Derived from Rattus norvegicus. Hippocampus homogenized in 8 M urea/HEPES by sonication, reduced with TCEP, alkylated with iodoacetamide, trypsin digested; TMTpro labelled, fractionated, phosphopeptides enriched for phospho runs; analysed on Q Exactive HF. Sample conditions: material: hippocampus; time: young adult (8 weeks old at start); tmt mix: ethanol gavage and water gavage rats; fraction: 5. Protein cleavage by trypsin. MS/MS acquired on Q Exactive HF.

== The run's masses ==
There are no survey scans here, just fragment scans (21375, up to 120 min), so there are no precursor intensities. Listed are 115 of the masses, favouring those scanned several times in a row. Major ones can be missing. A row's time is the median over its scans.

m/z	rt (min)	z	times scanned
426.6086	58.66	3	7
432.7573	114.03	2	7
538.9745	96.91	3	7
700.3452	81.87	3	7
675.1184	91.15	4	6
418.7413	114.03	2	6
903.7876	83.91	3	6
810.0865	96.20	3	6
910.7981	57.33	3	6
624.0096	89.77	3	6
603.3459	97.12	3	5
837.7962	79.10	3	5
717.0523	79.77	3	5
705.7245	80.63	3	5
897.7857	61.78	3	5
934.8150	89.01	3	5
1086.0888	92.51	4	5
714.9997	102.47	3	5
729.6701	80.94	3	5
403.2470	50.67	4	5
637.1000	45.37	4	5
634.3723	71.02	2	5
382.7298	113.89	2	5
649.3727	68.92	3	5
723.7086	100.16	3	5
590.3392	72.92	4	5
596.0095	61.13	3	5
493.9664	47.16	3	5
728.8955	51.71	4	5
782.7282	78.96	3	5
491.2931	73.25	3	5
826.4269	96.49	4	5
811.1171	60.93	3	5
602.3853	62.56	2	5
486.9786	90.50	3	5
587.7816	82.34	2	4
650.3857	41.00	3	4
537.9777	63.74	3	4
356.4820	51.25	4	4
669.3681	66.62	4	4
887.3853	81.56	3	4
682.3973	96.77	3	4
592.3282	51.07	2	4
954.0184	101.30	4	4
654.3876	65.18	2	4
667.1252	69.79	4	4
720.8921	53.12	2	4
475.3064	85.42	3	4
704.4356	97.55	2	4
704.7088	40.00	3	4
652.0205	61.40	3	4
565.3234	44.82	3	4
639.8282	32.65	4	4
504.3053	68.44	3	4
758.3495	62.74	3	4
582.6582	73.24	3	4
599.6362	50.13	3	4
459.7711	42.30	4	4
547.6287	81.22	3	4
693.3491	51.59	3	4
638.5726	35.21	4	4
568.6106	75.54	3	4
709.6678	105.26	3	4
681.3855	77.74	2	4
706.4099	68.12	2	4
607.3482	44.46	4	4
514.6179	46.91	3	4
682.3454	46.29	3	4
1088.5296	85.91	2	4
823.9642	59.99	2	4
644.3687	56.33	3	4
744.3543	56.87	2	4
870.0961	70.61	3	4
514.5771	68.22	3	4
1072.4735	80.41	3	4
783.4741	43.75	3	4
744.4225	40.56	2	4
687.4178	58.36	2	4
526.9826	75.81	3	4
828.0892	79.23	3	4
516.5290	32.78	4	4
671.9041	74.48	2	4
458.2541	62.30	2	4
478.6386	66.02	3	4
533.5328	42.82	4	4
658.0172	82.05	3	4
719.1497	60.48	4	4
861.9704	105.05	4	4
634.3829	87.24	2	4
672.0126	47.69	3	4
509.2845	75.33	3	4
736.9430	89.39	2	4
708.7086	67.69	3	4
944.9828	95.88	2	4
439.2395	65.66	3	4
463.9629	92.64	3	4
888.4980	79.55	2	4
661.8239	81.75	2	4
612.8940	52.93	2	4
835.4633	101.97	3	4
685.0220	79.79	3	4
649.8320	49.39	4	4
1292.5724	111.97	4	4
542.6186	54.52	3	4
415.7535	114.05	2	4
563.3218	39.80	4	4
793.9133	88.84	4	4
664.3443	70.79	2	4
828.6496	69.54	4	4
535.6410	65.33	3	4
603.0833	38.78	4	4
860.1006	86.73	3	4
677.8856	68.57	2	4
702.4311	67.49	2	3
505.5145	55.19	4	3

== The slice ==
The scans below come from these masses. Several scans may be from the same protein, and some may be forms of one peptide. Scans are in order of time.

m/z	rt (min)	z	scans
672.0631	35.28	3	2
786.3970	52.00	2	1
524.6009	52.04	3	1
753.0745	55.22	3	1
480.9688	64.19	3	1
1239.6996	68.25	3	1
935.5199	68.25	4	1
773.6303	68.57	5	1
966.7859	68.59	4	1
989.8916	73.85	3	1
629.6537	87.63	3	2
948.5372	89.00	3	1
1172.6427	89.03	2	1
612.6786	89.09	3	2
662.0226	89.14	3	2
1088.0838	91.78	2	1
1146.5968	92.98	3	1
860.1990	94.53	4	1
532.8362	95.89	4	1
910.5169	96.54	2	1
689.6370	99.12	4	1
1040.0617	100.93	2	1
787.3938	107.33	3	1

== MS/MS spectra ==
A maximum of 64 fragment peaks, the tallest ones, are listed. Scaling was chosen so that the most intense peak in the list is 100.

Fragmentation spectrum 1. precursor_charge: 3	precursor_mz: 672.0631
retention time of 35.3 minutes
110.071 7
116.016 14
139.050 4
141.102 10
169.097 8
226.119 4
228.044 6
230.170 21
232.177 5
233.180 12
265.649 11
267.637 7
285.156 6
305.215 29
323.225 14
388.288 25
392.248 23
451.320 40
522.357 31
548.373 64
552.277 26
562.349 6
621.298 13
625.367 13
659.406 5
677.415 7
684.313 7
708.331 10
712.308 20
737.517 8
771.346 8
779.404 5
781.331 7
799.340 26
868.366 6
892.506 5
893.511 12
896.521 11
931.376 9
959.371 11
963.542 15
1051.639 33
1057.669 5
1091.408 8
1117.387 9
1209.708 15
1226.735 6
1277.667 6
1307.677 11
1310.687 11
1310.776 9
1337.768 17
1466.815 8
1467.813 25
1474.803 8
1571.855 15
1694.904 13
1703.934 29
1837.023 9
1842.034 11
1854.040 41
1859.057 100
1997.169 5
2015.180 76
Peak assignments: 305.215 tag ion, 451.320 y1, 548.373 y2, 659.406 y3-H2O, 677.415 y3, 737.517 b1, 892.506 y5, 963.542 y6, 1051.639 b5, 1209.708 b7, 1277.667 y10, 1337.768 b8, 1466.815 b9
Leading candidate: [+304.2071]-K[+304.2071]AAGDASQEPK[+304.2071] (firm)
Protein: High mobility group nucleosome-binding domain-containing protein 5 (Hmgn5, B4F777)

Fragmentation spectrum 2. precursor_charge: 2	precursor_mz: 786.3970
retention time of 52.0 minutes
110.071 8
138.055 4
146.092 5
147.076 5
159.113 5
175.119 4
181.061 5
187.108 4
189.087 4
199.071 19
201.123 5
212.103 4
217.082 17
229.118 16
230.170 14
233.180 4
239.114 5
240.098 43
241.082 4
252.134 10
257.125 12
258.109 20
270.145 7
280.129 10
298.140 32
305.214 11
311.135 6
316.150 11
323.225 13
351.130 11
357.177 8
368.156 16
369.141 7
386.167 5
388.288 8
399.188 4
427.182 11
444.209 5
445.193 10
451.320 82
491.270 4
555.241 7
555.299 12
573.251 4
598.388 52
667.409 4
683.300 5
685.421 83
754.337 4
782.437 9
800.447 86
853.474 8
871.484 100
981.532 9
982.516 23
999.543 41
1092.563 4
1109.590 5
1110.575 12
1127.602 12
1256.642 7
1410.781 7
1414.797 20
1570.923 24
Peak assignments: 159.113 SV-CO internal, 187.108 SV internal, 189.087 a2, 199.071 b2-H2O, 201.123 VE-CO internal, 217.082 b2, 229.118 VE internal, 240.098 EQ-H2O internal, 257.125 QQ internal, 258.109 EQ internal, 298.140 b3-H2O, 305.214 tag ion, 316.150 b3, 357.177 VEQ internal, 368.156 EQQ-H2O internal, 386.167 EQQ internal, 427.182 b4-H2O, 444.209 SVEQ internal, 445.193 b4, 451.320 y1, 491.270 y6-H2O^2, 555.241 b5-H2O, 555.299 y7-H2O^2, 573.251 b5, 598.388 y2, 667.409 y3-H2O, 683.300 b6-H2O, 685.421 y3, 754.337 b7-H2O, 782.437 y4-H2O, 800.447 y4, 853.474 y5-H2O, 871.484 y5, 981.532 y6-H2O, 982.516 y6-NH3, 999.543 y6, 1109.590 y7-H2O, 1110.575 y7-NH3, 1127.602 y7, 1256.642 y8
Leading candidate: ESVEQQADSFK[+304.2071] (firm)
Protein: Dynamin-like GTPase OPA1, mitochondrial (Opa1, Q2TA68)

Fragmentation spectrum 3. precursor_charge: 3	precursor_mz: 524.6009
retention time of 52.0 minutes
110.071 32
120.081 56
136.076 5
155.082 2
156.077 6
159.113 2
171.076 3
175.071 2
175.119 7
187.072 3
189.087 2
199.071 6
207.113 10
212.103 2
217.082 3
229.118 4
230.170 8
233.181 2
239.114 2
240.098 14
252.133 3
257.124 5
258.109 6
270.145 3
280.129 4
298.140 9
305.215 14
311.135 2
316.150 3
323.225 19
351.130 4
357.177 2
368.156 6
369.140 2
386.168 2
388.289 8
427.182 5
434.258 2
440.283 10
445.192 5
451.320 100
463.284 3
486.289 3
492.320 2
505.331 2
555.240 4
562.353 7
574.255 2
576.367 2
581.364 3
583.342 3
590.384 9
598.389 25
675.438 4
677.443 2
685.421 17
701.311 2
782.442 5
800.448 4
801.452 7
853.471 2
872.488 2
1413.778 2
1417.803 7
The same neutral mass as scan 2, at another charge and at about the same time. Shared peaks include that scan's b2, b3, b4, y1, y2, y3 and y4.
Peak assignments: 120.081 imm(F), 187.072 AD internal, 189.087 a2, 199.071 b2-H2O, 217.082 b2, 229.118 VE internal, 240.098 EQ-H2O internal, 257.124 QQ internal, 258.109 EQ internal, 298.140 b3-H2O, 305.215 tag ion, 316.150 b3, 357.177 VEQ internal, 368.156 EQQ-H2O internal, 386.168 EQQ internal, 427.182 b4-H2O, 445.192 b4, 451.320 y1, 555.240 b5-H2O, 581.364 y2-NH3, 598.389 y2, 685.421 y3, 701.311 b6, 782.442 y4-H2O, 800.448 y4, 853.471 y5-H2O
Leading candidate: ESVEQQADSFK[+304.2071] (firm)
Protein: Dynamin-like GTPase OPA1, mitochondrial (Opa1, Q2TA68)

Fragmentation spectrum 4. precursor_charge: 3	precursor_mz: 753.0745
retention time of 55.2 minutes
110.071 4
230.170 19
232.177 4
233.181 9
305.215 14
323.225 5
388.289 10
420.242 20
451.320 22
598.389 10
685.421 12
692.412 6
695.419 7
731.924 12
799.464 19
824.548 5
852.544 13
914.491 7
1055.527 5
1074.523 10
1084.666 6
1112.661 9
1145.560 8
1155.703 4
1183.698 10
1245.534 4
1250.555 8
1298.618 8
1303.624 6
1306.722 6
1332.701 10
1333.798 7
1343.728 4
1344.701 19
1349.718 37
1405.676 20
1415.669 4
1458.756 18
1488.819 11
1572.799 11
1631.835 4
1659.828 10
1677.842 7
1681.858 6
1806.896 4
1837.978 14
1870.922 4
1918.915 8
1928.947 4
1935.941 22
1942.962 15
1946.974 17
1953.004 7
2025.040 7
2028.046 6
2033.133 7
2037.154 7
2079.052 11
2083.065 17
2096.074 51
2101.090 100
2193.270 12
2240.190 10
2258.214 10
Peak assignments: 305.215 tag ion, 420.242 b1, 451.320 y1, 598.389 y2, 685.421 y3, 799.464 y4, 824.548 a2, 852.544 b2, 914.491 y5, 1074.523 y6, 1084.666 a4, 1112.661 b4, 1145.560 y7, 1155.703 a5, 1183.698 b5, 1343.728 b6, 1405.676 y9, 1458.756 b7, 1572.799 b8, 1631.835 a9, 1659.828 b9, 1806.896 b10, 1837.978 y10
Leading candidate: [+304.2071]-DK[+304.2071]PYAC[+57.0215]DNSFK[+304.2071] (firm)
Protein: Double PHD fingers 2 (Dpf2, A0ABK0LDI8)

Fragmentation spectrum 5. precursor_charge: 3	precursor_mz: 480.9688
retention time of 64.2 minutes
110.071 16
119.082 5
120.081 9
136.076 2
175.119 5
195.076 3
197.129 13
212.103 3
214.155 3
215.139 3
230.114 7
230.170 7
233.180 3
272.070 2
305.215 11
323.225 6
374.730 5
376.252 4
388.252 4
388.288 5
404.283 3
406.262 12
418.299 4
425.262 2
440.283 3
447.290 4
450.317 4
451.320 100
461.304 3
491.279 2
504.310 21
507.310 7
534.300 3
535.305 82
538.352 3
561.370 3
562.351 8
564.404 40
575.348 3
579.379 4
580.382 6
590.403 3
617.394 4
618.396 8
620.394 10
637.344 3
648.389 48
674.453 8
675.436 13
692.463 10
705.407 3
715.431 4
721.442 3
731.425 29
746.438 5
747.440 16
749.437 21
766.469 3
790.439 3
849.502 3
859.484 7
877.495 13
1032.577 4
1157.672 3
Peak assignments: 197.129 LT-H2O internal, 212.103 TQ-H2O internal, 215.139 LT internal, 230.114 TQ internal, 305.215 tag ion, 388.252 y4-H2O^2, 406.262 b1, 451.320 y1, 507.310 a2, 535.305 b2, 564.404 y2, 620.394 a3, 648.389 b3, 674.453 y3-H2O, 675.436 y3-NH3, 692.463 y3, 721.442 a4, 731.425 b4-H2O, 749.437 b4, 849.502 a5, 859.484 b5-H2O, 877.495 b5
Leading candidate: [+304.2071]-TELTQIK[+304.2071] (firm)
Protein: RALY heterogeneous nuclear ribonucleoprotein (Raly, E9PTI6)

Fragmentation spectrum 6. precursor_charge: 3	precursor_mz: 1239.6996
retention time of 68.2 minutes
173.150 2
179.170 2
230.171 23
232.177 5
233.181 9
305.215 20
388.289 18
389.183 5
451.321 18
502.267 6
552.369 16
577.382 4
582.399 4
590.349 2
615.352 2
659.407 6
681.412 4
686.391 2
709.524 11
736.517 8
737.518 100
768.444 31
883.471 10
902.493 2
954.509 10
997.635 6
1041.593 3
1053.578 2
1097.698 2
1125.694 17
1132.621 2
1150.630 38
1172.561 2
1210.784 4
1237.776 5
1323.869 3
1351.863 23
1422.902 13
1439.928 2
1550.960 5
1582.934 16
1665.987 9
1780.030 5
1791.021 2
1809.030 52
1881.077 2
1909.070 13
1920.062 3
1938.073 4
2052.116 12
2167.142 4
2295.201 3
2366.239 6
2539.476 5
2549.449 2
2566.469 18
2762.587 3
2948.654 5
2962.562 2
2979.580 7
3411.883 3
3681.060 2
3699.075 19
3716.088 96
Peak assignments: 305.215 tag ion, 389.183 PYQ internal, 451.321 y1, 502.267 PYQL internal, 552.369 y2, 615.352 PYQLI internal, 659.407 PEK[+304.2071] internal, 681.412 y3, 686.391 PYQLIA internal, 709.524 a1, 737.518 b1, 768.444 y4, 883.471 y5, 954.509 y6, 997.635 b3, 1053.578 y7, 1097.698 a4, 1125.694 b4, 1132.621 y8-H2O, 1150.630 y8, 1323.869 a6, 1351.863 b6, 1422.902 b7, 1550.960 b8, 1582.934 y9, 1665.987 b9, 1780.030 b10, 1791.021 y11-H2O, 1809.030 y11, 1881.077 a11, 1909.070 b11, 1920.062 y12-H2O, 1938.073 y12, 2052.116 y13, 2167.142 y14, 2295.201 y15, 2366.239 y16, 2549.449 b14-H2O, 2962.562 y21-H2O
Leading candidate: [+304.2071]-K[+304.2071]PYQLIAQDNEPEK[+304.2071]PVADSETK[+304.2071] (firm)
Protein: Excitatory amino acid transporter 1 (Slc1a3, P24942)

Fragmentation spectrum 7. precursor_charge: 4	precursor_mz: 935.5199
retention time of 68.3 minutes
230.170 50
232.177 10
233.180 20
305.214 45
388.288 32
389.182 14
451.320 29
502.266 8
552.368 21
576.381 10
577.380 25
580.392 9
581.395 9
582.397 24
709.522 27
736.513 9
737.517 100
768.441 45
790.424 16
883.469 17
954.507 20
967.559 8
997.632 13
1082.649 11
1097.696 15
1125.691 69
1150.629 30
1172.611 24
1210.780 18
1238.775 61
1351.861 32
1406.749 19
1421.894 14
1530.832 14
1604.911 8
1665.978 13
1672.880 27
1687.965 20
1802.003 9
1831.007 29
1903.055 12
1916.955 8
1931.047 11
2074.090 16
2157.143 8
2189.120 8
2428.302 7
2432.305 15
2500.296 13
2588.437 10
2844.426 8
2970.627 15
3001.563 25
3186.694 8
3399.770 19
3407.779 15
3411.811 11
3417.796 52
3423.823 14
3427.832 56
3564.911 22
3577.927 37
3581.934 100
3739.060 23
Relative to scan 6, this peptide measures about 21.97 Da heavier. The peaks in common include scan 6's b6, b9, y1, y2, y4, y5, y6 and y8. Shifted by that mass: scan 6's b11 to 1931.047, y13 to 2074.090, y14 to 2189.120.
Peak assignments: 305.214 tag ion, 389.182 PYQ internal, 451.320 y1, 502.266 PYQL internal, 552.368 y2, 709.522 a1, 737.517 b1, 768.441 y4, 883.469 y5, 954.507 y6, 997.632 b3, 1097.696 a4, 1125.691 b4, 1150.629 y8, 1210.780 a5, 1238.775 b5, 1351.861 b6, 1665.978 b9, 1903.055 a11, 1931.047 b11, 2074.090 y13, 2157.143 b13, 2189.120 y14, 3739.060 prec
Leading candidate: [+304.2071]-K[+304.2071]PYQLIAQDNEPEK[+304.2071]PVADSETK[+304.2071] and a sodium ion in place of a proton (+21.982 Da), position not fixed by the fragments (good)
Protein: Excitatory amino acid transporter 1 (Slc1a3, P24942)

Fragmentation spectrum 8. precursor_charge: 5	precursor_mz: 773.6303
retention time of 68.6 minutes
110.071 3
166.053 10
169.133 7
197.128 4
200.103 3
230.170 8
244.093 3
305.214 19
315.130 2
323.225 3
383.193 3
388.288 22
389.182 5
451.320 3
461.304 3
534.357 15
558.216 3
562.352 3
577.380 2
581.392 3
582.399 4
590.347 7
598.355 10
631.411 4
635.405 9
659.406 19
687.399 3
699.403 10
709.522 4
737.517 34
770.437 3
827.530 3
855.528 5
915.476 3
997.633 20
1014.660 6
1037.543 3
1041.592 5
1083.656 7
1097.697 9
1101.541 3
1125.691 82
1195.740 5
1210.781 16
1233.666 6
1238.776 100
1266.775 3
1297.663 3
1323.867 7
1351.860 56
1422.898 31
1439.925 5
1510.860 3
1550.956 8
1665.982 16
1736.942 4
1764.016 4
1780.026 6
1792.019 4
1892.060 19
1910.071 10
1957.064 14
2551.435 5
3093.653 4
Relative to scan 6, the neutral mass is about 147.04 Da heavier. Recurring here: scan 6's b1, b3, b4, b6, b7, b8, b9 and b10. Moved by the same mass: that scan's y1 to 598.355 (y2 here), y2 to 699.403 (y3 here), y4 to 915.476 (y5 here), y6 to 1101.541 (y7 here), y8 to 1297.663 (y9 here).
Peak assignments: 166.053 y1, 169.133 PV-CO internal, 197.128 PV internal, 200.103 AQ internal, 244.093 QD internal, 305.214 tag ion, 315.130 AQD internal, 383.193 PVAD internal, 389.182 PYQ internal, 534.357 y2-CH4SO, 562.352 EK[+304.2071] internal, 598.355 y2, 635.405 y3-CH4SO, 659.406 PEK[+304.2071] internal, 699.403 y3, 709.522 a1, 737.517 b1, 855.528 PEK[+304.2071]PV internal, 915.476 y5, 997.633 b3, 1037.543 y7-CH4SO, 1097.697 a4, 1101.541 y7, 1125.691 b4, 1210.781 a5, 1233.666 y9-CH4SO, 1238.776 b5, 1297.663 y9, 1323.867 a6, 1351.860 b6, 1422.898 b7, 1550.956 b8, 1665.982 b9, 1780.026 b10, 1892.060 y12-CH4SO
Leading candidate: [+304.2071]-K[+304.2071]PYQLIAQDNEPEK[+304.2071]PVADSETK[+304.2071]M[+15.9949] (firm)
Protein: Excitatory amino acid transporter 1 (Slc1a3, P24942)

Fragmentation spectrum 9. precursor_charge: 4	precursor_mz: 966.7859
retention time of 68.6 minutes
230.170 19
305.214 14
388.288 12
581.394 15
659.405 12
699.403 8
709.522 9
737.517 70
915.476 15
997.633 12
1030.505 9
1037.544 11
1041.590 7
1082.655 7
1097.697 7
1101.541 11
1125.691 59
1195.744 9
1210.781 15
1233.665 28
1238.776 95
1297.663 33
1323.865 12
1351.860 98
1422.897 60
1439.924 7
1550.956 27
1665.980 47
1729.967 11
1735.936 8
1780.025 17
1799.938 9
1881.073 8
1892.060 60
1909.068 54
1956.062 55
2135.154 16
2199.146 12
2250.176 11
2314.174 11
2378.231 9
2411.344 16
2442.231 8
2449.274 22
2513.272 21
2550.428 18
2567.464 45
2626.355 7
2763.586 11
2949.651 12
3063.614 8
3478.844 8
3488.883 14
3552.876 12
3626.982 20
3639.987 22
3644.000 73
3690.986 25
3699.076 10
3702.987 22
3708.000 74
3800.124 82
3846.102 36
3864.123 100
The same neutral mass as scan 8, in a different charge state and at about the same time. The peaks in common include scan 8's b7, b8, b9, b10, y3, y5, y7 and y9.
Peak assignments: 305.214 tag ion, 659.405 PEK[+304.2071] internal, 699.403 y3, 709.522 a1, 737.517 b1, 915.476 y5, 997.633 b3, 1030.505 y6, 1037.544 y7-CH4SO, 1097.697 a4, 1101.541 y7, 1125.691 b4, 1210.781 a5, 1233.665 y9-CH4SO, 1238.776 b5, 1297.663 y9, 1323.865 a6, 1351.860 b6, 1422.897 b7, 1550.956 b8, 1665.980 b9, 1729.967 y10, 1780.025 b10, 1881.073 a11, 1892.060 y12-CH4SO, 1909.068 b11, 1956.062 y12, 2135.154 b13, 2199.146 y14, 2250.176 y15-CH4SO, 2314.174 y15, 2378.231 y16-CH4SO, 2442.231 y16, 2449.274 y17-CH4SO, 2513.272 y17, 2550.428 b14-NH3, 2567.464 b14, 2626.355 y18, 2763.586 b16, 2949.651 b18, 3063.614 y22-CH4SO, 3699.076 b22, 3864.123 prec
Leading candidate: [+304.2071]-K[+304.2071]PYQLIAQDNEPEK[+304.2071]PVADSETK[+304.2071]M[+15.9949] (firm)
Protein: Excitatory amino acid transporter 1 (Slc1a3, P24942)

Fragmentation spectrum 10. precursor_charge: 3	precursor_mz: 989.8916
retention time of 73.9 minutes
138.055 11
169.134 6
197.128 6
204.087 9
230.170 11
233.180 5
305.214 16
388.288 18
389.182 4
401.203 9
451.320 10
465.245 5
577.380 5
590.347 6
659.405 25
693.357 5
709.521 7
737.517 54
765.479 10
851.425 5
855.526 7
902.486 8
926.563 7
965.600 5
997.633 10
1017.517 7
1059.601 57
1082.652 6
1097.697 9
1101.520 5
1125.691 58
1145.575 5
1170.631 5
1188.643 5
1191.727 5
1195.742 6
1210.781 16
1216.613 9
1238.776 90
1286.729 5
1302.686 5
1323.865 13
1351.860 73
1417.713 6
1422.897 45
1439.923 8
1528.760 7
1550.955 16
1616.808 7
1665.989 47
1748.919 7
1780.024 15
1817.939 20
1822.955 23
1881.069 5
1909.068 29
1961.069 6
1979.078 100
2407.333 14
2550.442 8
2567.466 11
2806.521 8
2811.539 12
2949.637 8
Against scan 6, this peptide measures about 749.42 Da lighter. Shared peaks include that scan's b3, b4, b6, b7, b8, b9, b10 and b11. Moved by the same mass: that scan's y8 to 401.203 (y4 here), y11 to 1059.601 (y7 here), y12 to 1188.643 (y8 here), y13 to 1302.686 (y9 here), y14 to 1417.713 (y10 here).
Peak assignments: 169.134 PV-CO internal, 197.128 PV internal, 305.214 tag ion, 389.182 PYQ internal, 401.203 y4, 659.405 PEK[+304.2071] internal, 709.521 a1, 737.517 b1, 855.526 PEK[+304.2071]PV internal, 926.563 PEK[+304.2071]PVA internal, 997.633 b3, 1059.601 y7, 1097.697 a4, 1125.691 b4, 1170.631 y8-H2O, 1188.643 y8, 1210.781 a5, 1238.776 b5, 1302.686 y9, 1323.865 a6, 1351.860 b6, 1417.713 y10, 1422.897 b7, 1550.955 b8, 1616.808 y12, 1665.989 b9, 1780.024 b10, 1881.069 a11, 1909.068 b11, 2550.442 b14-NH3, 2567.466 b14
Leading candidate: [+304.2071]-K[+304.2071]PYQLIAQDNEPEK[+304.2071]PVAD (firm)
Protein: Excitatory amino acid transporter 1 (Slc1a3, P24942)

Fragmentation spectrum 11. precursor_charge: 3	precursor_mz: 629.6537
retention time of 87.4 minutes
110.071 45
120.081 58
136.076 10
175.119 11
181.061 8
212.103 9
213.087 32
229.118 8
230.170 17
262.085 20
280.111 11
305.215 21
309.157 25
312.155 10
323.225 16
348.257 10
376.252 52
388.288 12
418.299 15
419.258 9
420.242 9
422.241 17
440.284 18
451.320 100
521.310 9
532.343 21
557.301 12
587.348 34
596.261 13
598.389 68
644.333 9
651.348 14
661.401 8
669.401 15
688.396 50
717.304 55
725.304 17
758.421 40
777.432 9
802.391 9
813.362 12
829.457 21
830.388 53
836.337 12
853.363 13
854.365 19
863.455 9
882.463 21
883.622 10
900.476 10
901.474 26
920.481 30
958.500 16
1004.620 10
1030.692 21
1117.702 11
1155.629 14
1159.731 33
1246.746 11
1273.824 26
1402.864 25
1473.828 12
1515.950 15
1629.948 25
Peak assignments: 120.081 imm(F), 262.085 b2, 305.215 tag ion, 309.157 PPN internal, 422.241 PPNL internal, 451.320 y1, 521.310 PPNLV internal, 598.389 y2, 717.304 b6, 758.421 y3, 802.391 a7, 813.362 b7-NH3, 829.457 y4, 830.388 b7, 958.500 y5
Leading candidate: NM[+15.9949]FPPNLVEAC[+57.0215]FK[+304.2071] (firm)
Protein: Excitatory amino acid transporter 1 (Slc1a3, P24942) (or a close relative)

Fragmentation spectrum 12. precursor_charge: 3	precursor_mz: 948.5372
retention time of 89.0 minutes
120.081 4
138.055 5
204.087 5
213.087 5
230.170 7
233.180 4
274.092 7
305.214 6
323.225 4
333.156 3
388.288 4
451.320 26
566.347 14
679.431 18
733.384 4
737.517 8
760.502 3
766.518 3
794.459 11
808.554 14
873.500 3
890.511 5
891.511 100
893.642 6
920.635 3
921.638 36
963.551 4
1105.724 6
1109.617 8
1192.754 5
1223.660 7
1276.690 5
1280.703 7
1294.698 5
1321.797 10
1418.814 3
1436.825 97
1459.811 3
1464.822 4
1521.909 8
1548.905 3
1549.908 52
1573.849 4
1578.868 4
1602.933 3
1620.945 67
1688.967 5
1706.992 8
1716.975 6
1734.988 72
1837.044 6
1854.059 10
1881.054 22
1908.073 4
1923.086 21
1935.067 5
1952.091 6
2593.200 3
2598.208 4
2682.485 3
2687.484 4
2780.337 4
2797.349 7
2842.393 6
Peak assignments: 120.081 imm(F), 213.087 PD internal, 305.214 tag ion, 333.156 ANF internal, 451.320 y1, 566.347 y2, 679.431 y3, 737.517 b1, 794.459 y4, 808.554 b2, 873.500 y5-H2O, 891.511 y5, 893.642 a3, 921.638 b3, 1105.724 b5, 1109.617 y7, 1192.754 b6, 1223.660 y8, 1276.690 y9-H2O, 1294.698 y9, 1321.797 b7, 1418.814 b8-H2O, 1436.825 b8, 1521.909 a9, 1549.908 b9, 1602.933 b10-H2O, 1620.945 b10, 1706.992 a11, 1716.975 b11-H2O, 1734.988 b11, 1935.067 b13-H2O
Leading candidate: [+304.2071]-K[+304.2071]ALPSSEDLANFAPDLDK[+304.2071] (firm)
Protein: Dynamin-like GTPase OPA1, mitochondrial (Opa1, Q2TA68)

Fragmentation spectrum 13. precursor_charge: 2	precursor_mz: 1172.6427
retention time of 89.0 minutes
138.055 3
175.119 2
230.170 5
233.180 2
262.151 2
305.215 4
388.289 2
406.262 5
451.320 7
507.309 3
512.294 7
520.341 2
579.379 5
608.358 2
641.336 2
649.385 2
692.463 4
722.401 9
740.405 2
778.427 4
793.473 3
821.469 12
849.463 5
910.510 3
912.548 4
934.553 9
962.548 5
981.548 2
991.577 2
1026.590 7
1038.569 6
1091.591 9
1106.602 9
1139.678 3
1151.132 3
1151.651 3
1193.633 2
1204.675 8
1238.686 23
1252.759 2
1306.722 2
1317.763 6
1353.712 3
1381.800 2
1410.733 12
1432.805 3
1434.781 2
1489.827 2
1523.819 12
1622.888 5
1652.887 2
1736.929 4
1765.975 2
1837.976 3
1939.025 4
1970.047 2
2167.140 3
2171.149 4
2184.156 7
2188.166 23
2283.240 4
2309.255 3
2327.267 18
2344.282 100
Peak assignments: 175.119 y1, 262.151 y2, 305.215 tag ion, 406.262 b1, 507.309 b2, 512.294 y4, 608.358 b3, 641.336 y5, 722.401 b4, 740.405 y6, 793.473 a5, 821.469 b5, 910.510 y8, 934.553 b6, 981.548 y9, 991.577 b7, 1038.569 y10, 1106.602 b8, 1151.651 y11, 1193.633 b9, 1238.686 y12, 1306.722 b10, 1353.712 y13, 1410.733 y14, 1434.781 b12, 1523.819 y15, 1622.888 y16, 1736.929 y17, 1837.976 y18, 1939.025 y19, 1970.047 b17, 2344.282 prec
Leading candidate: [+304.2071]-TTTNVLGDSLGAGIVEHLSR (firm)
Protein: Excitatory amino acid transporter 1 (Slc1a3, P24942)

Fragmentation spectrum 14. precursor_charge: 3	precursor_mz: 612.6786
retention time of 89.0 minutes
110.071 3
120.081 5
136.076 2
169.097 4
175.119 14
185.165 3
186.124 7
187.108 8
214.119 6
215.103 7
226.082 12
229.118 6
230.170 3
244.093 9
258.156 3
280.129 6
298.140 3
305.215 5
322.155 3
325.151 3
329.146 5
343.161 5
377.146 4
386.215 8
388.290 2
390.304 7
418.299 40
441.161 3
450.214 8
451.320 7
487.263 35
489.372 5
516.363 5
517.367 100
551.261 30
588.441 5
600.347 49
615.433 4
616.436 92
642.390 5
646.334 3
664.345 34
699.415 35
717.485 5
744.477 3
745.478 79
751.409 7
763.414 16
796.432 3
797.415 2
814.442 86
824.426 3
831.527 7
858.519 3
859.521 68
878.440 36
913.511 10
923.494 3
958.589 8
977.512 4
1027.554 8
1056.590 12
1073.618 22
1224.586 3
Peak assignments: 175.119 y1, 186.124 NV-CO internal, 187.108 VD-CO internal, 214.119 NV internal, 215.103 VD internal, 226.082 EN-H2O internal, 229.118 VE internal, 244.093 EN internal, 258.156 y2-CH4SO, 305.215 tag ion, 322.155 y2, 325.151 VEN-H2O internal, 329.146 NVD internal, 343.161 VEN internal, 386.215 y3-CH4SO, 390.304 a1, 418.299 b1, 450.214 y3, 487.263 y4-CH4SO, 489.372 a2, 517.367 b2, 551.261 y4, 588.441 a3, 600.347 y5-CH4SO, 616.436 b3, 646.334 y5-H2O, 664.345 y5, 699.415 y6-CH4SO, 717.485 a4, 745.478 b4, 763.414 y6, 814.442 y7-CH4SO, 831.527 a5, 859.521 b5, 878.440 y7, 913.511 y8-CH4SO, 958.589 b6, 977.512 y8, 1027.554 y9-CH4SO, 1056.590 b7-NH3, 1073.618 b7
Leading candidate: [+304.2071]-LVVENVDVLTQM[+15.9949]R (firm)
Protein: Nck-associated protein 1 (Nckap1, P55161)

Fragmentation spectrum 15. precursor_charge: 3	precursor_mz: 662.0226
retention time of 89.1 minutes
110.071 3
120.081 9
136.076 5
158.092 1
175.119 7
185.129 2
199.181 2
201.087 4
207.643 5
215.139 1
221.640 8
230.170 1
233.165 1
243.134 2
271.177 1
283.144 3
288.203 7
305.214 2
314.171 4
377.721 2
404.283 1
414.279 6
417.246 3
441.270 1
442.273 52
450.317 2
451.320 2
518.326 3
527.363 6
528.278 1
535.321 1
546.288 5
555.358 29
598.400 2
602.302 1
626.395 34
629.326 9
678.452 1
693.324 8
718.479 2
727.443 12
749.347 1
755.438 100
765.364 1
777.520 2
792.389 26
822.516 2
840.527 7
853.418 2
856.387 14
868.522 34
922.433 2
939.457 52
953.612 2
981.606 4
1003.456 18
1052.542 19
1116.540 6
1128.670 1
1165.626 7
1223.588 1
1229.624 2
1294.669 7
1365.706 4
Peak assignments: 110.071 imm(H), 120.081 imm(F), 136.076 imm(Y), 158.092 y1-NH3, 175.119 y1, 185.129 IA internal, 201.087 AE internal, 215.139 EL-CO internal, 221.640 b1^2, 243.134 EL internal, 271.177 y2-NH3, 288.203 y2, 305.214 tag ion, 314.171 IAE internal, 414.279 a1, 417.246 y3, 442.273 b1, 527.363 a2, 528.278 y4-H2O, 546.288 y4, 555.358 b2, 598.400 a3, 626.395 b3, 629.326 y5-CH4SO, 693.324 y5, 727.443 a4, 755.438 b4, 792.389 y6-CH4SO, 840.527 a5, 856.387 y6, 868.522 b5, 939.457 y7-CH4SO, 953.612 a6, 981.606 b6, 1003.456 y7, 1052.542 y8-CH4SO, 1116.540 y8, 1128.670 b7, 1165.626 y9-CH4SO, 1229.624 y9, 1294.669 y10-CH4SO, 1365.706 y11-CH4SO
Leading candidate: [+304.2071]-HIAELIFYM[+15.9949]EELR (firm)
Protein: Nck-associated protein 1 (Nckap1, P55161)

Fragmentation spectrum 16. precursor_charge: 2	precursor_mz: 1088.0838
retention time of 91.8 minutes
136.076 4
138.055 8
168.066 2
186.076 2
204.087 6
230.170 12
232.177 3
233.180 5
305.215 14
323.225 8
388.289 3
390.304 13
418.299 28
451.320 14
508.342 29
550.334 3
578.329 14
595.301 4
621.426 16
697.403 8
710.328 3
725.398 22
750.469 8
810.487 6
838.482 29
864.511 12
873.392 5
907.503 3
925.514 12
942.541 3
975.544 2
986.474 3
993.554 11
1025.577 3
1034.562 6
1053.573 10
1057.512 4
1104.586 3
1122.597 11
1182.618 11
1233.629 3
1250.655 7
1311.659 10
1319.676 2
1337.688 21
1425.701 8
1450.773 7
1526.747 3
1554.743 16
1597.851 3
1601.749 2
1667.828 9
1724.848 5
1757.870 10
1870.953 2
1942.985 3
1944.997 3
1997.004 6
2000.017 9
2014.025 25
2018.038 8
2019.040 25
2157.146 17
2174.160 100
Peak assignments: 305.215 tag ion, 390.304 a1, 418.299 b1, 451.320 y1, 508.342 y2, 550.334 a2, 578.329 b2, 621.426 y3, 697.403 a3, 725.398 b3, 750.469 y4, 810.487 a4, 838.482 b4, 864.511 y5, 907.503 b5-H2O, 925.514 b5, 975.544 y6-H2O, 993.554 y6, 1025.577 a6, 1053.573 b6, 1104.586 y7-H2O, 1122.597 y7, 1182.618 b7, 1233.629 y8-NH3, 1250.655 y8, 1311.659 b8, 1319.676 y9-H2O, 1337.688 y9, 1425.701 b9, 1450.773 y10, 1526.747 a10, 1554.743 b10, 1597.851 y11, 1667.828 b11, 1724.848 b12, 1757.870 y12
Leading candidate: [+304.2071]-IC[+57.0215]FLSQEENELGK[+304.2071] (firm)
Protein: Islet cell autoantigen 1 (Ica1, Q63054)

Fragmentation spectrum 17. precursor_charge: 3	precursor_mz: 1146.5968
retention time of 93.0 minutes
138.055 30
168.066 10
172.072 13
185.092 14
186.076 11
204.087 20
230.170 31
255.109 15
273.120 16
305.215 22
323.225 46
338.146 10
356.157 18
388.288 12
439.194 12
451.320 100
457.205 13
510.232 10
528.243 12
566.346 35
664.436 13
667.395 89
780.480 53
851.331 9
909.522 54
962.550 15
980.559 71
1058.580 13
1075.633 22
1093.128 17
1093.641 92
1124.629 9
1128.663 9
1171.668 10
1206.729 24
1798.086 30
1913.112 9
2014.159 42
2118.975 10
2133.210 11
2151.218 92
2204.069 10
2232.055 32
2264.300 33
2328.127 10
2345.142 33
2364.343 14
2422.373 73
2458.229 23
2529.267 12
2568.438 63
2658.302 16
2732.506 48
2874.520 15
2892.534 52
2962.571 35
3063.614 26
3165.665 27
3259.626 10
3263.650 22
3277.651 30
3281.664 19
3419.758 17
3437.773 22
Peak assignments: 305.215 tag ion, 451.320 y1, 566.346 y2, 667.395 y3, 780.480 y4, 909.522 y5, 962.550 y6-H2O, 980.559 y6, 1075.633 y7-H2O, 1093.641 y7, 1206.729 y8, 2118.975 b17, 2204.069 a18, 2232.055 b18, 2328.127 b19-NH3, 2345.142 b19, 2458.229 b20, 2529.267 b21, 2658.302 b22, 3437.773 prec
Leading candidate: [+304.2071]-NGTTTAC[+57.0215]YFGTIHTDSSLILAEITDK[+304.2071] (good)
Protein: Guanine deaminase (Gda, Q9WTT6)

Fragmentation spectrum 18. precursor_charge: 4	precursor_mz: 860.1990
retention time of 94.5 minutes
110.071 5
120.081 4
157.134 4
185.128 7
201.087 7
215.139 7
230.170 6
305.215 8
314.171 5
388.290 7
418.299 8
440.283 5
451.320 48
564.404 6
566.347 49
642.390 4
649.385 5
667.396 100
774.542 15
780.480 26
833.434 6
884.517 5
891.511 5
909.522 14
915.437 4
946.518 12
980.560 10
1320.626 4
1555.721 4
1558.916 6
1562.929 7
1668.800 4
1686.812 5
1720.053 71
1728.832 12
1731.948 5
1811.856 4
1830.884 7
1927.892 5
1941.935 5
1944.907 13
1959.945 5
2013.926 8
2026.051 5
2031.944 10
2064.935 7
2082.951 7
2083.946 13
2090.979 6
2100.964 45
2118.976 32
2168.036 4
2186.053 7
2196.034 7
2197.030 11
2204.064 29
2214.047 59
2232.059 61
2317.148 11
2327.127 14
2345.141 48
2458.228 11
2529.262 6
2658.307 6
The same neutral mass as scan 17, in a different charge state, but 2 min later. Recurring here: scan 17's b21, b22, y1, y2, y3, y4, y5 and y6.
Peak assignments: 110.071 imm(H), 120.081 imm(F), 157.134 LA-CO internal, 185.128 LA internal, 201.087 AE internal, 215.139 TI internal, 305.215 tag ion, 314.171 LAE internal, 451.320 y1, 566.347 y2, 649.385 y3-H2O, 667.396 y3, 780.480 y4, 833.434 b6-NH3, 891.511 y5-H2O, 909.522 y5, 915.437 b14^2, 980.560 y6, 1320.626 b9, 1728.832 b13, 1927.892 b15-NH3, 1944.907 b15, 2013.926 b16-H2O, 2031.944 b16, 2090.979 a17, 2100.964 b17-H2O, 2118.976 b17, 2204.064 a18, 2214.047 b18-H2O, 2232.059 b18, 2317.148 a19, 2327.127 b19-H2O, 2345.141 b19, 2458.228 b20, 2529.262 b21, 2658.307 b22
Leading candidate: [+304.2071]-NGTTTAC[+57.0215]YFGTIHTDSSLILAEITDK[+304.2071] (firm)
Protein: Guanine deaminase (Gda, Q9WTT6)

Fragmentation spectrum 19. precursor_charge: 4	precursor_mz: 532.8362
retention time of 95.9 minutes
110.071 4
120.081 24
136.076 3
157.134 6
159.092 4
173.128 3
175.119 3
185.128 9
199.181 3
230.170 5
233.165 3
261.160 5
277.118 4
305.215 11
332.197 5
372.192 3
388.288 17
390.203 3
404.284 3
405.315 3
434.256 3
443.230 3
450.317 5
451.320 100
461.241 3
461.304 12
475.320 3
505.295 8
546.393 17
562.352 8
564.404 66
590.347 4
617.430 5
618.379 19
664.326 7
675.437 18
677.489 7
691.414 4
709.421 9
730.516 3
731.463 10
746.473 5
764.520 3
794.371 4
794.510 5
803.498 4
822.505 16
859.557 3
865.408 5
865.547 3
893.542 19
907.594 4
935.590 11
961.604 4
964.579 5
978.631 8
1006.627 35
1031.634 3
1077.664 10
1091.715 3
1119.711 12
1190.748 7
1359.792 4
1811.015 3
Peak assignments: 120.081 imm(F), 157.134 LA-CO internal, 185.128 LA internal, 233.165 FL-CO internal, 261.160 FL internal, 277.118 EF internal, 305.215 tag ion, 332.197 FLA internal, 372.192 EFL-H2O internal, 390.203 EFL internal, 451.320 y1, 461.241 EFLA internal, 546.393 b2, 562.352 K[+304.2071]E internal, 564.404 y2, 675.437 b3, 677.489 y3, 691.414 K[+304.2071]EF-H2O internal, 709.421 K[+304.2071]EF internal, 764.520 y4, 794.510 a4, 822.505 b4, 907.594 a5, 935.590 b5, 978.631 a6, 1006.627 b6, 1091.715 a7, 1119.711 b7, 1190.748 b8
Leading candidate: LK[+304.2071]EFLALASSSLLK[+304.2071] (firm)
Protein: Nck-associated protein 1 (Nckap1, P55161)

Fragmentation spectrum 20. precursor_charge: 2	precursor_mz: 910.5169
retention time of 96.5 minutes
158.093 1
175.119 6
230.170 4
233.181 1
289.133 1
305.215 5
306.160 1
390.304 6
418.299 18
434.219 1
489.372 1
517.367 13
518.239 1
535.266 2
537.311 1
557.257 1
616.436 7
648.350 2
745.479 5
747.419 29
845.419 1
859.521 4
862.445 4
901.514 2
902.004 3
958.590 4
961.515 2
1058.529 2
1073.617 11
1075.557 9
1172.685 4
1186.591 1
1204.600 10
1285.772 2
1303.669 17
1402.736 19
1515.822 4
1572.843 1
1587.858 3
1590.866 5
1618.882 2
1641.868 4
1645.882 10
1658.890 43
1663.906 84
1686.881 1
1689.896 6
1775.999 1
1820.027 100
Relative to scan 14, this peptide measures about 15.99 Da lighter. Recurring here: scan 14's b1, b2, b3, b4, b5, b6, b7 and y1. Moved by the same mass: that scan's y2 to 306.160, y3 to 434.219, y4 to 535.266, y5 to 648.350, y6 to 747.419.
Peak assignments: 158.093 y1-NH3, 175.119 y1, 289.133 y2-NH3, 305.215 tag ion, 306.160 y2, 390.304 a1, 418.299 b1, 434.219 y3, 489.372 a2, 517.367 b2, 518.239 y4-NH3, 535.266 y4, 616.436 b3, 648.350 y5, 745.479 b4, 747.419 y6, 845.419 y7-NH3, 859.521 b5, 862.445 y7, 901.514 prec-H2O^2, 902.004 prec-NH3^2, 958.590 b6, 961.515 y8, 1058.529 y9-NH3, 1073.617 b7, 1075.557 y9, 1172.685 b8, 1186.591 y10-H2O, 1204.600 y10, 1285.772 b9, 1303.669 y11, 1402.736 y12, 1820.027 prec
Leading candidate: [+304.2071]-LVVENVDVLTQMR (firm)
Protein: Nck-associated protein 1 (Nckap1, P55161)

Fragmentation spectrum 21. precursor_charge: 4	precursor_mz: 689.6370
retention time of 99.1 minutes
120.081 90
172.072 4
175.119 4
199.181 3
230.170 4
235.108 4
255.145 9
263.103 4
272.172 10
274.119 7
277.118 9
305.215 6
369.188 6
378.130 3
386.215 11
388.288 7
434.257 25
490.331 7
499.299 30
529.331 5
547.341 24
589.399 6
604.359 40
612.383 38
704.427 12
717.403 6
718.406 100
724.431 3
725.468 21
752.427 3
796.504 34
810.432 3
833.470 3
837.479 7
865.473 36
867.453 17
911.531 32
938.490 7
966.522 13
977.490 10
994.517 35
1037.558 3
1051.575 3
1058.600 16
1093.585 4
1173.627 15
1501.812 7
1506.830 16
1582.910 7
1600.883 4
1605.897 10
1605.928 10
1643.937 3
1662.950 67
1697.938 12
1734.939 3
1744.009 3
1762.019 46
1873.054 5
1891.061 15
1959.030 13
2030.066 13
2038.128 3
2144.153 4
Peak assignments: 120.081 imm(F), 172.072 GN internal, 175.119 y1, 235.108 DF-CO internal, 255.145 y2-NH3, 263.103 DF internal, 272.172 y2, 277.118 FE internal, 305.215 tag ion, 369.188 y3-NH3, 378.130 DFD internal, 386.215 y3, 434.257 b1, 490.331 GK[+304.2071] internal, 499.299 y4, 529.331 b2-H2O, 547.341 b2, 589.399 VGK[+304.2071] internal, 604.359 b3, 612.383 y5, 704.427 VGK[+304.2071]D internal, 718.406 b4, 725.468 y6, 752.427 GK[+304.2071]DF internal, 796.504 y7, 810.432 K[+304.2071]DFD internal, 837.479 a5, 865.473 b5, 911.531 y8, 966.522 a6, 977.490 b6-NH3, 994.517 b6, 1058.600 y9, 1093.585 b7, 1173.627 y10, 1582.910 b9, 1605.928 y11, 1662.950 y12, 1697.938 b10, 1744.009 y13-H2O, 1762.019 y13, 1873.054 y14-H2O, 1891.061 y14, 2038.128 y15, 2144.153 b14
Leading candidate: [+304.2071]-EIGNFEVGK[+304.2071]DFDALLINPR (firm)
Protein: Guanine deaminase (Gda, Q9WTT6)

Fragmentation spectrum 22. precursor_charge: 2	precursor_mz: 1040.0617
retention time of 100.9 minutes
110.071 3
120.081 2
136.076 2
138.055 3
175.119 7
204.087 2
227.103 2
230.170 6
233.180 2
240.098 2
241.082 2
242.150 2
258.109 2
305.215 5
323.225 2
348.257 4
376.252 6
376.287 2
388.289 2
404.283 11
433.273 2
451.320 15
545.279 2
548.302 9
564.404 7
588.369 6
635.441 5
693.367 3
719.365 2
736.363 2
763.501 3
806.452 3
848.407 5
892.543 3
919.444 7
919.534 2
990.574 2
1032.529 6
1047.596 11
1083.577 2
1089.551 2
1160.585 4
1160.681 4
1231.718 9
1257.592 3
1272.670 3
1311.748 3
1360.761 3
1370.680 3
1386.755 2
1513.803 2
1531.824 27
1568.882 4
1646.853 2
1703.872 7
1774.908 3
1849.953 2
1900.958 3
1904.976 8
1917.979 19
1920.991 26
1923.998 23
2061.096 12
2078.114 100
Peak assignments: 136.076 imm(Y), 175.119 y1, 242.150 AIG internal, 305.215 tag ion, 348.257 a1, 376.252 b1, 433.273 b2, 548.302 b3, 693.367 y5, 719.365 b5, 806.452 y6, 848.407 b6, 919.444 b7, 919.534 y7, 990.574 y8, 1032.529 b8, 1047.596 y9, 1089.551 b9, 1160.585 b10, 1160.681 y10, 1231.718 y11, 1360.761 y12, 1386.755 b12, 1513.803 y14-H2O, 1531.824 y14, 1646.853 y15, 1703.872 y16, 1774.908 b15-NH3
Leading candidate: [+304.2071]-AGDGNEAIGALIQNYIR (firm)
Protein: Kinesin-like protein KIF21B (Kif21b, F1M5N7)

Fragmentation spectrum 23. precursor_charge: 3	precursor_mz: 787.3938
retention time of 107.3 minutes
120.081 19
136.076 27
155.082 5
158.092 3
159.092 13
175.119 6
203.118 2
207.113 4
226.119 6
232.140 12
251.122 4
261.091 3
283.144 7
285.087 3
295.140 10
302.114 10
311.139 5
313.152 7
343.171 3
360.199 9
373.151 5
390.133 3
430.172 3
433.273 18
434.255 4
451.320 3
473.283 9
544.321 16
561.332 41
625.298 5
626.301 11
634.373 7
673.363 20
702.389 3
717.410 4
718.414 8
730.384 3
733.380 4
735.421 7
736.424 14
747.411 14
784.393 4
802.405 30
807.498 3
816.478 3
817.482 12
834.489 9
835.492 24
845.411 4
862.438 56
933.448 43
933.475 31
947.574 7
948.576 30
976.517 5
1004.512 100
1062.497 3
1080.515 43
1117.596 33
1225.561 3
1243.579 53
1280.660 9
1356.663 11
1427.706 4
Peak assignments: 120.081 imm(F), 136.076 imm(Y), 158.092 y1-NH3, 159.092 imm(W), 175.119 y1, 232.140 y2, 261.091 ME internal, 283.144 YF-CO internal, 302.114 WD internal, 311.139 YF internal, 343.171 y3-NH3, 360.199 y3, 373.151 WDA internal, 390.133 MEE internal, 430.172 QWD internal, 433.273 b1, 473.283 y4, 544.321 y5, 561.332 b2, 673.363 y6, 730.384 b3-NH3, 747.411 b3, 784.393 y7-H2O, 802.405 y7, 845.411 b4-NH3, 862.438 b4, 933.448 y8, 933.475 b5, 976.517 a6, 1004.512 b6, 1062.497 y9-H2O, 1080.515 y9, 1117.596 b7, 1225.561 y10-H2O, 1243.579 y10, 1280.660 b8, 1356.663 y11
Leading candidate: [+304.2071]-QQWDAAIYFMEEALQGR (firm)
Protein: Dynamin-like GTPase OPA1, mitochondrial (Opa1, Q2TA68)

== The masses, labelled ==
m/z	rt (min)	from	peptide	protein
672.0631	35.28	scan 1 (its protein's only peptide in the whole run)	[+304.2071]-K[+304.2071]AAGDASQEPK[+304.2071]	Hmgn5 (rests on one peptide)
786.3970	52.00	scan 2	ESVEQQADSFK[+304.2071]	Opa1
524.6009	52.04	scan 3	ESVEQQADSFK[+304.2071]	Opa1
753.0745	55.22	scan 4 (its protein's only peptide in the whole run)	[+304.2071]-DK[+304.2071]PYAC[+57.0215]DNSFK[+304.2071]	Dpf2 (rests on one peptide)
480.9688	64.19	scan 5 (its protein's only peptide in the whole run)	[+304.2071]-TELTQIK[+304.2071]	Raly (rests on one peptide)
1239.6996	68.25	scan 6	[+304.2071]-K[+304.2071]PYQLIAQDNEPEK[+304.2071]PVADSETK[+304.2071]	Slc1a3
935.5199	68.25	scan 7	[+304.2071]-K[+304.2071]PYQLIAQDNEPEK[+304.2071]PVADSETK[+304.2071] with a sodium ion in place of a proton (+21.982 Da) (unlocalised)	Slc1a3
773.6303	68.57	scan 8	[+304.2071]-K[+304.2071]PYQLIAQDNEPEK[+304.2071]PVADSETK[+304.2071]M[+15.9949]	Slc1a3
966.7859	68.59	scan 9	[+304.2071]-K[+304.2071]PYQLIAQDNEPEK[+304.2071]PVADSETK[+304.2071]M[+15.9949]	Slc1a3
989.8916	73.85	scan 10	[+304.2071]-K[+304.2071]PYQLIAQDNEPEK[+304.2071]PVAD	Slc1a3
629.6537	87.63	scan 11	NM[+15.9949]FPPNLVEAC[+57.0215]FK[+304.2071]	Slc1a3 (or a close relative)
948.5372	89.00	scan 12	[+304.2071]-K[+304.2071]ALPSSEDLANFAPDLDK[+304.2071]	Opa1
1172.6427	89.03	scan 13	[+304.2071]-TTTNVLGDSLGAGIVEHLSR	Slc1a3
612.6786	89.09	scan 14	[+304.2071]-LVVENVDVLTQM[+15.9949]R	Nckap1
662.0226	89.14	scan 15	[+304.2071]-HIAELIFYM[+15.9949]EELR	Nckap1
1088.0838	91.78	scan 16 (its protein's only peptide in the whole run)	[+304.2071]-IC[+57.0215]FLSQEENELGK[+304.2071]	Ica1 (rests on one peptide)
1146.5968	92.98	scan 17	[+304.2071]-NGTTTAC[+57.0215]YFGTIHTDSSLILAEITDK[+304.2071]	Gda
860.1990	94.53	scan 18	[+304.2071]-NGTTTAC[+57.0215]YFGTIHTDSSLILAEITDK[+304.2071]	Gda
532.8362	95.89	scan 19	LK[+304.2071]EFLALASSSLLK[+304.2071]	Nckap1
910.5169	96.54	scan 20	[+304.2071]-LVVENVDVLTQMR	Nckap1
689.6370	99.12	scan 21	[+304.2071]-EIGNFEVGK[+304.2071]DFDALLINPR	Gda
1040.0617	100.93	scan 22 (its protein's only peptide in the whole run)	[+304.2071]-AGDGNEAIGALIQNYIR	Kif21b (rests on one peptide)
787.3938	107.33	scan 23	[+304.2071]-QQWDAAIYFMEEALQGR	Opa1

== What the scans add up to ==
- Scans 2, 3, 12 and 23: 3 peptides of Dynamin-like GTPase OPA1, mitochondrial (Opa1, Q2TA68). These scans cover residues 154-171, 558-568 and 739-755 of its 960 residues.
- Scans 6, 7, 8, 9, 10, 11 and 13: 5 peptides of Excitatory amino acid transporter 1 (Slc1a3, P24942). These scans cover residues 176-188, 480-499 and 521-543 of its 543 residues. 1 of the peptides could also come from a close relative.
- Scans 14, 15, 19 and 20: 3 peptides of Nck-associated protein 1 (Nckap1, P55161). These scans cover residues 404-416, 869-881 and 1055-1068 of its 1128 residues.
- Scans 17, 18 and 21: 2 peptides of Guanine deaminase (Gda, Q9WTT6). These scans cover residues 134-159 and 385-403 of its 454 residues.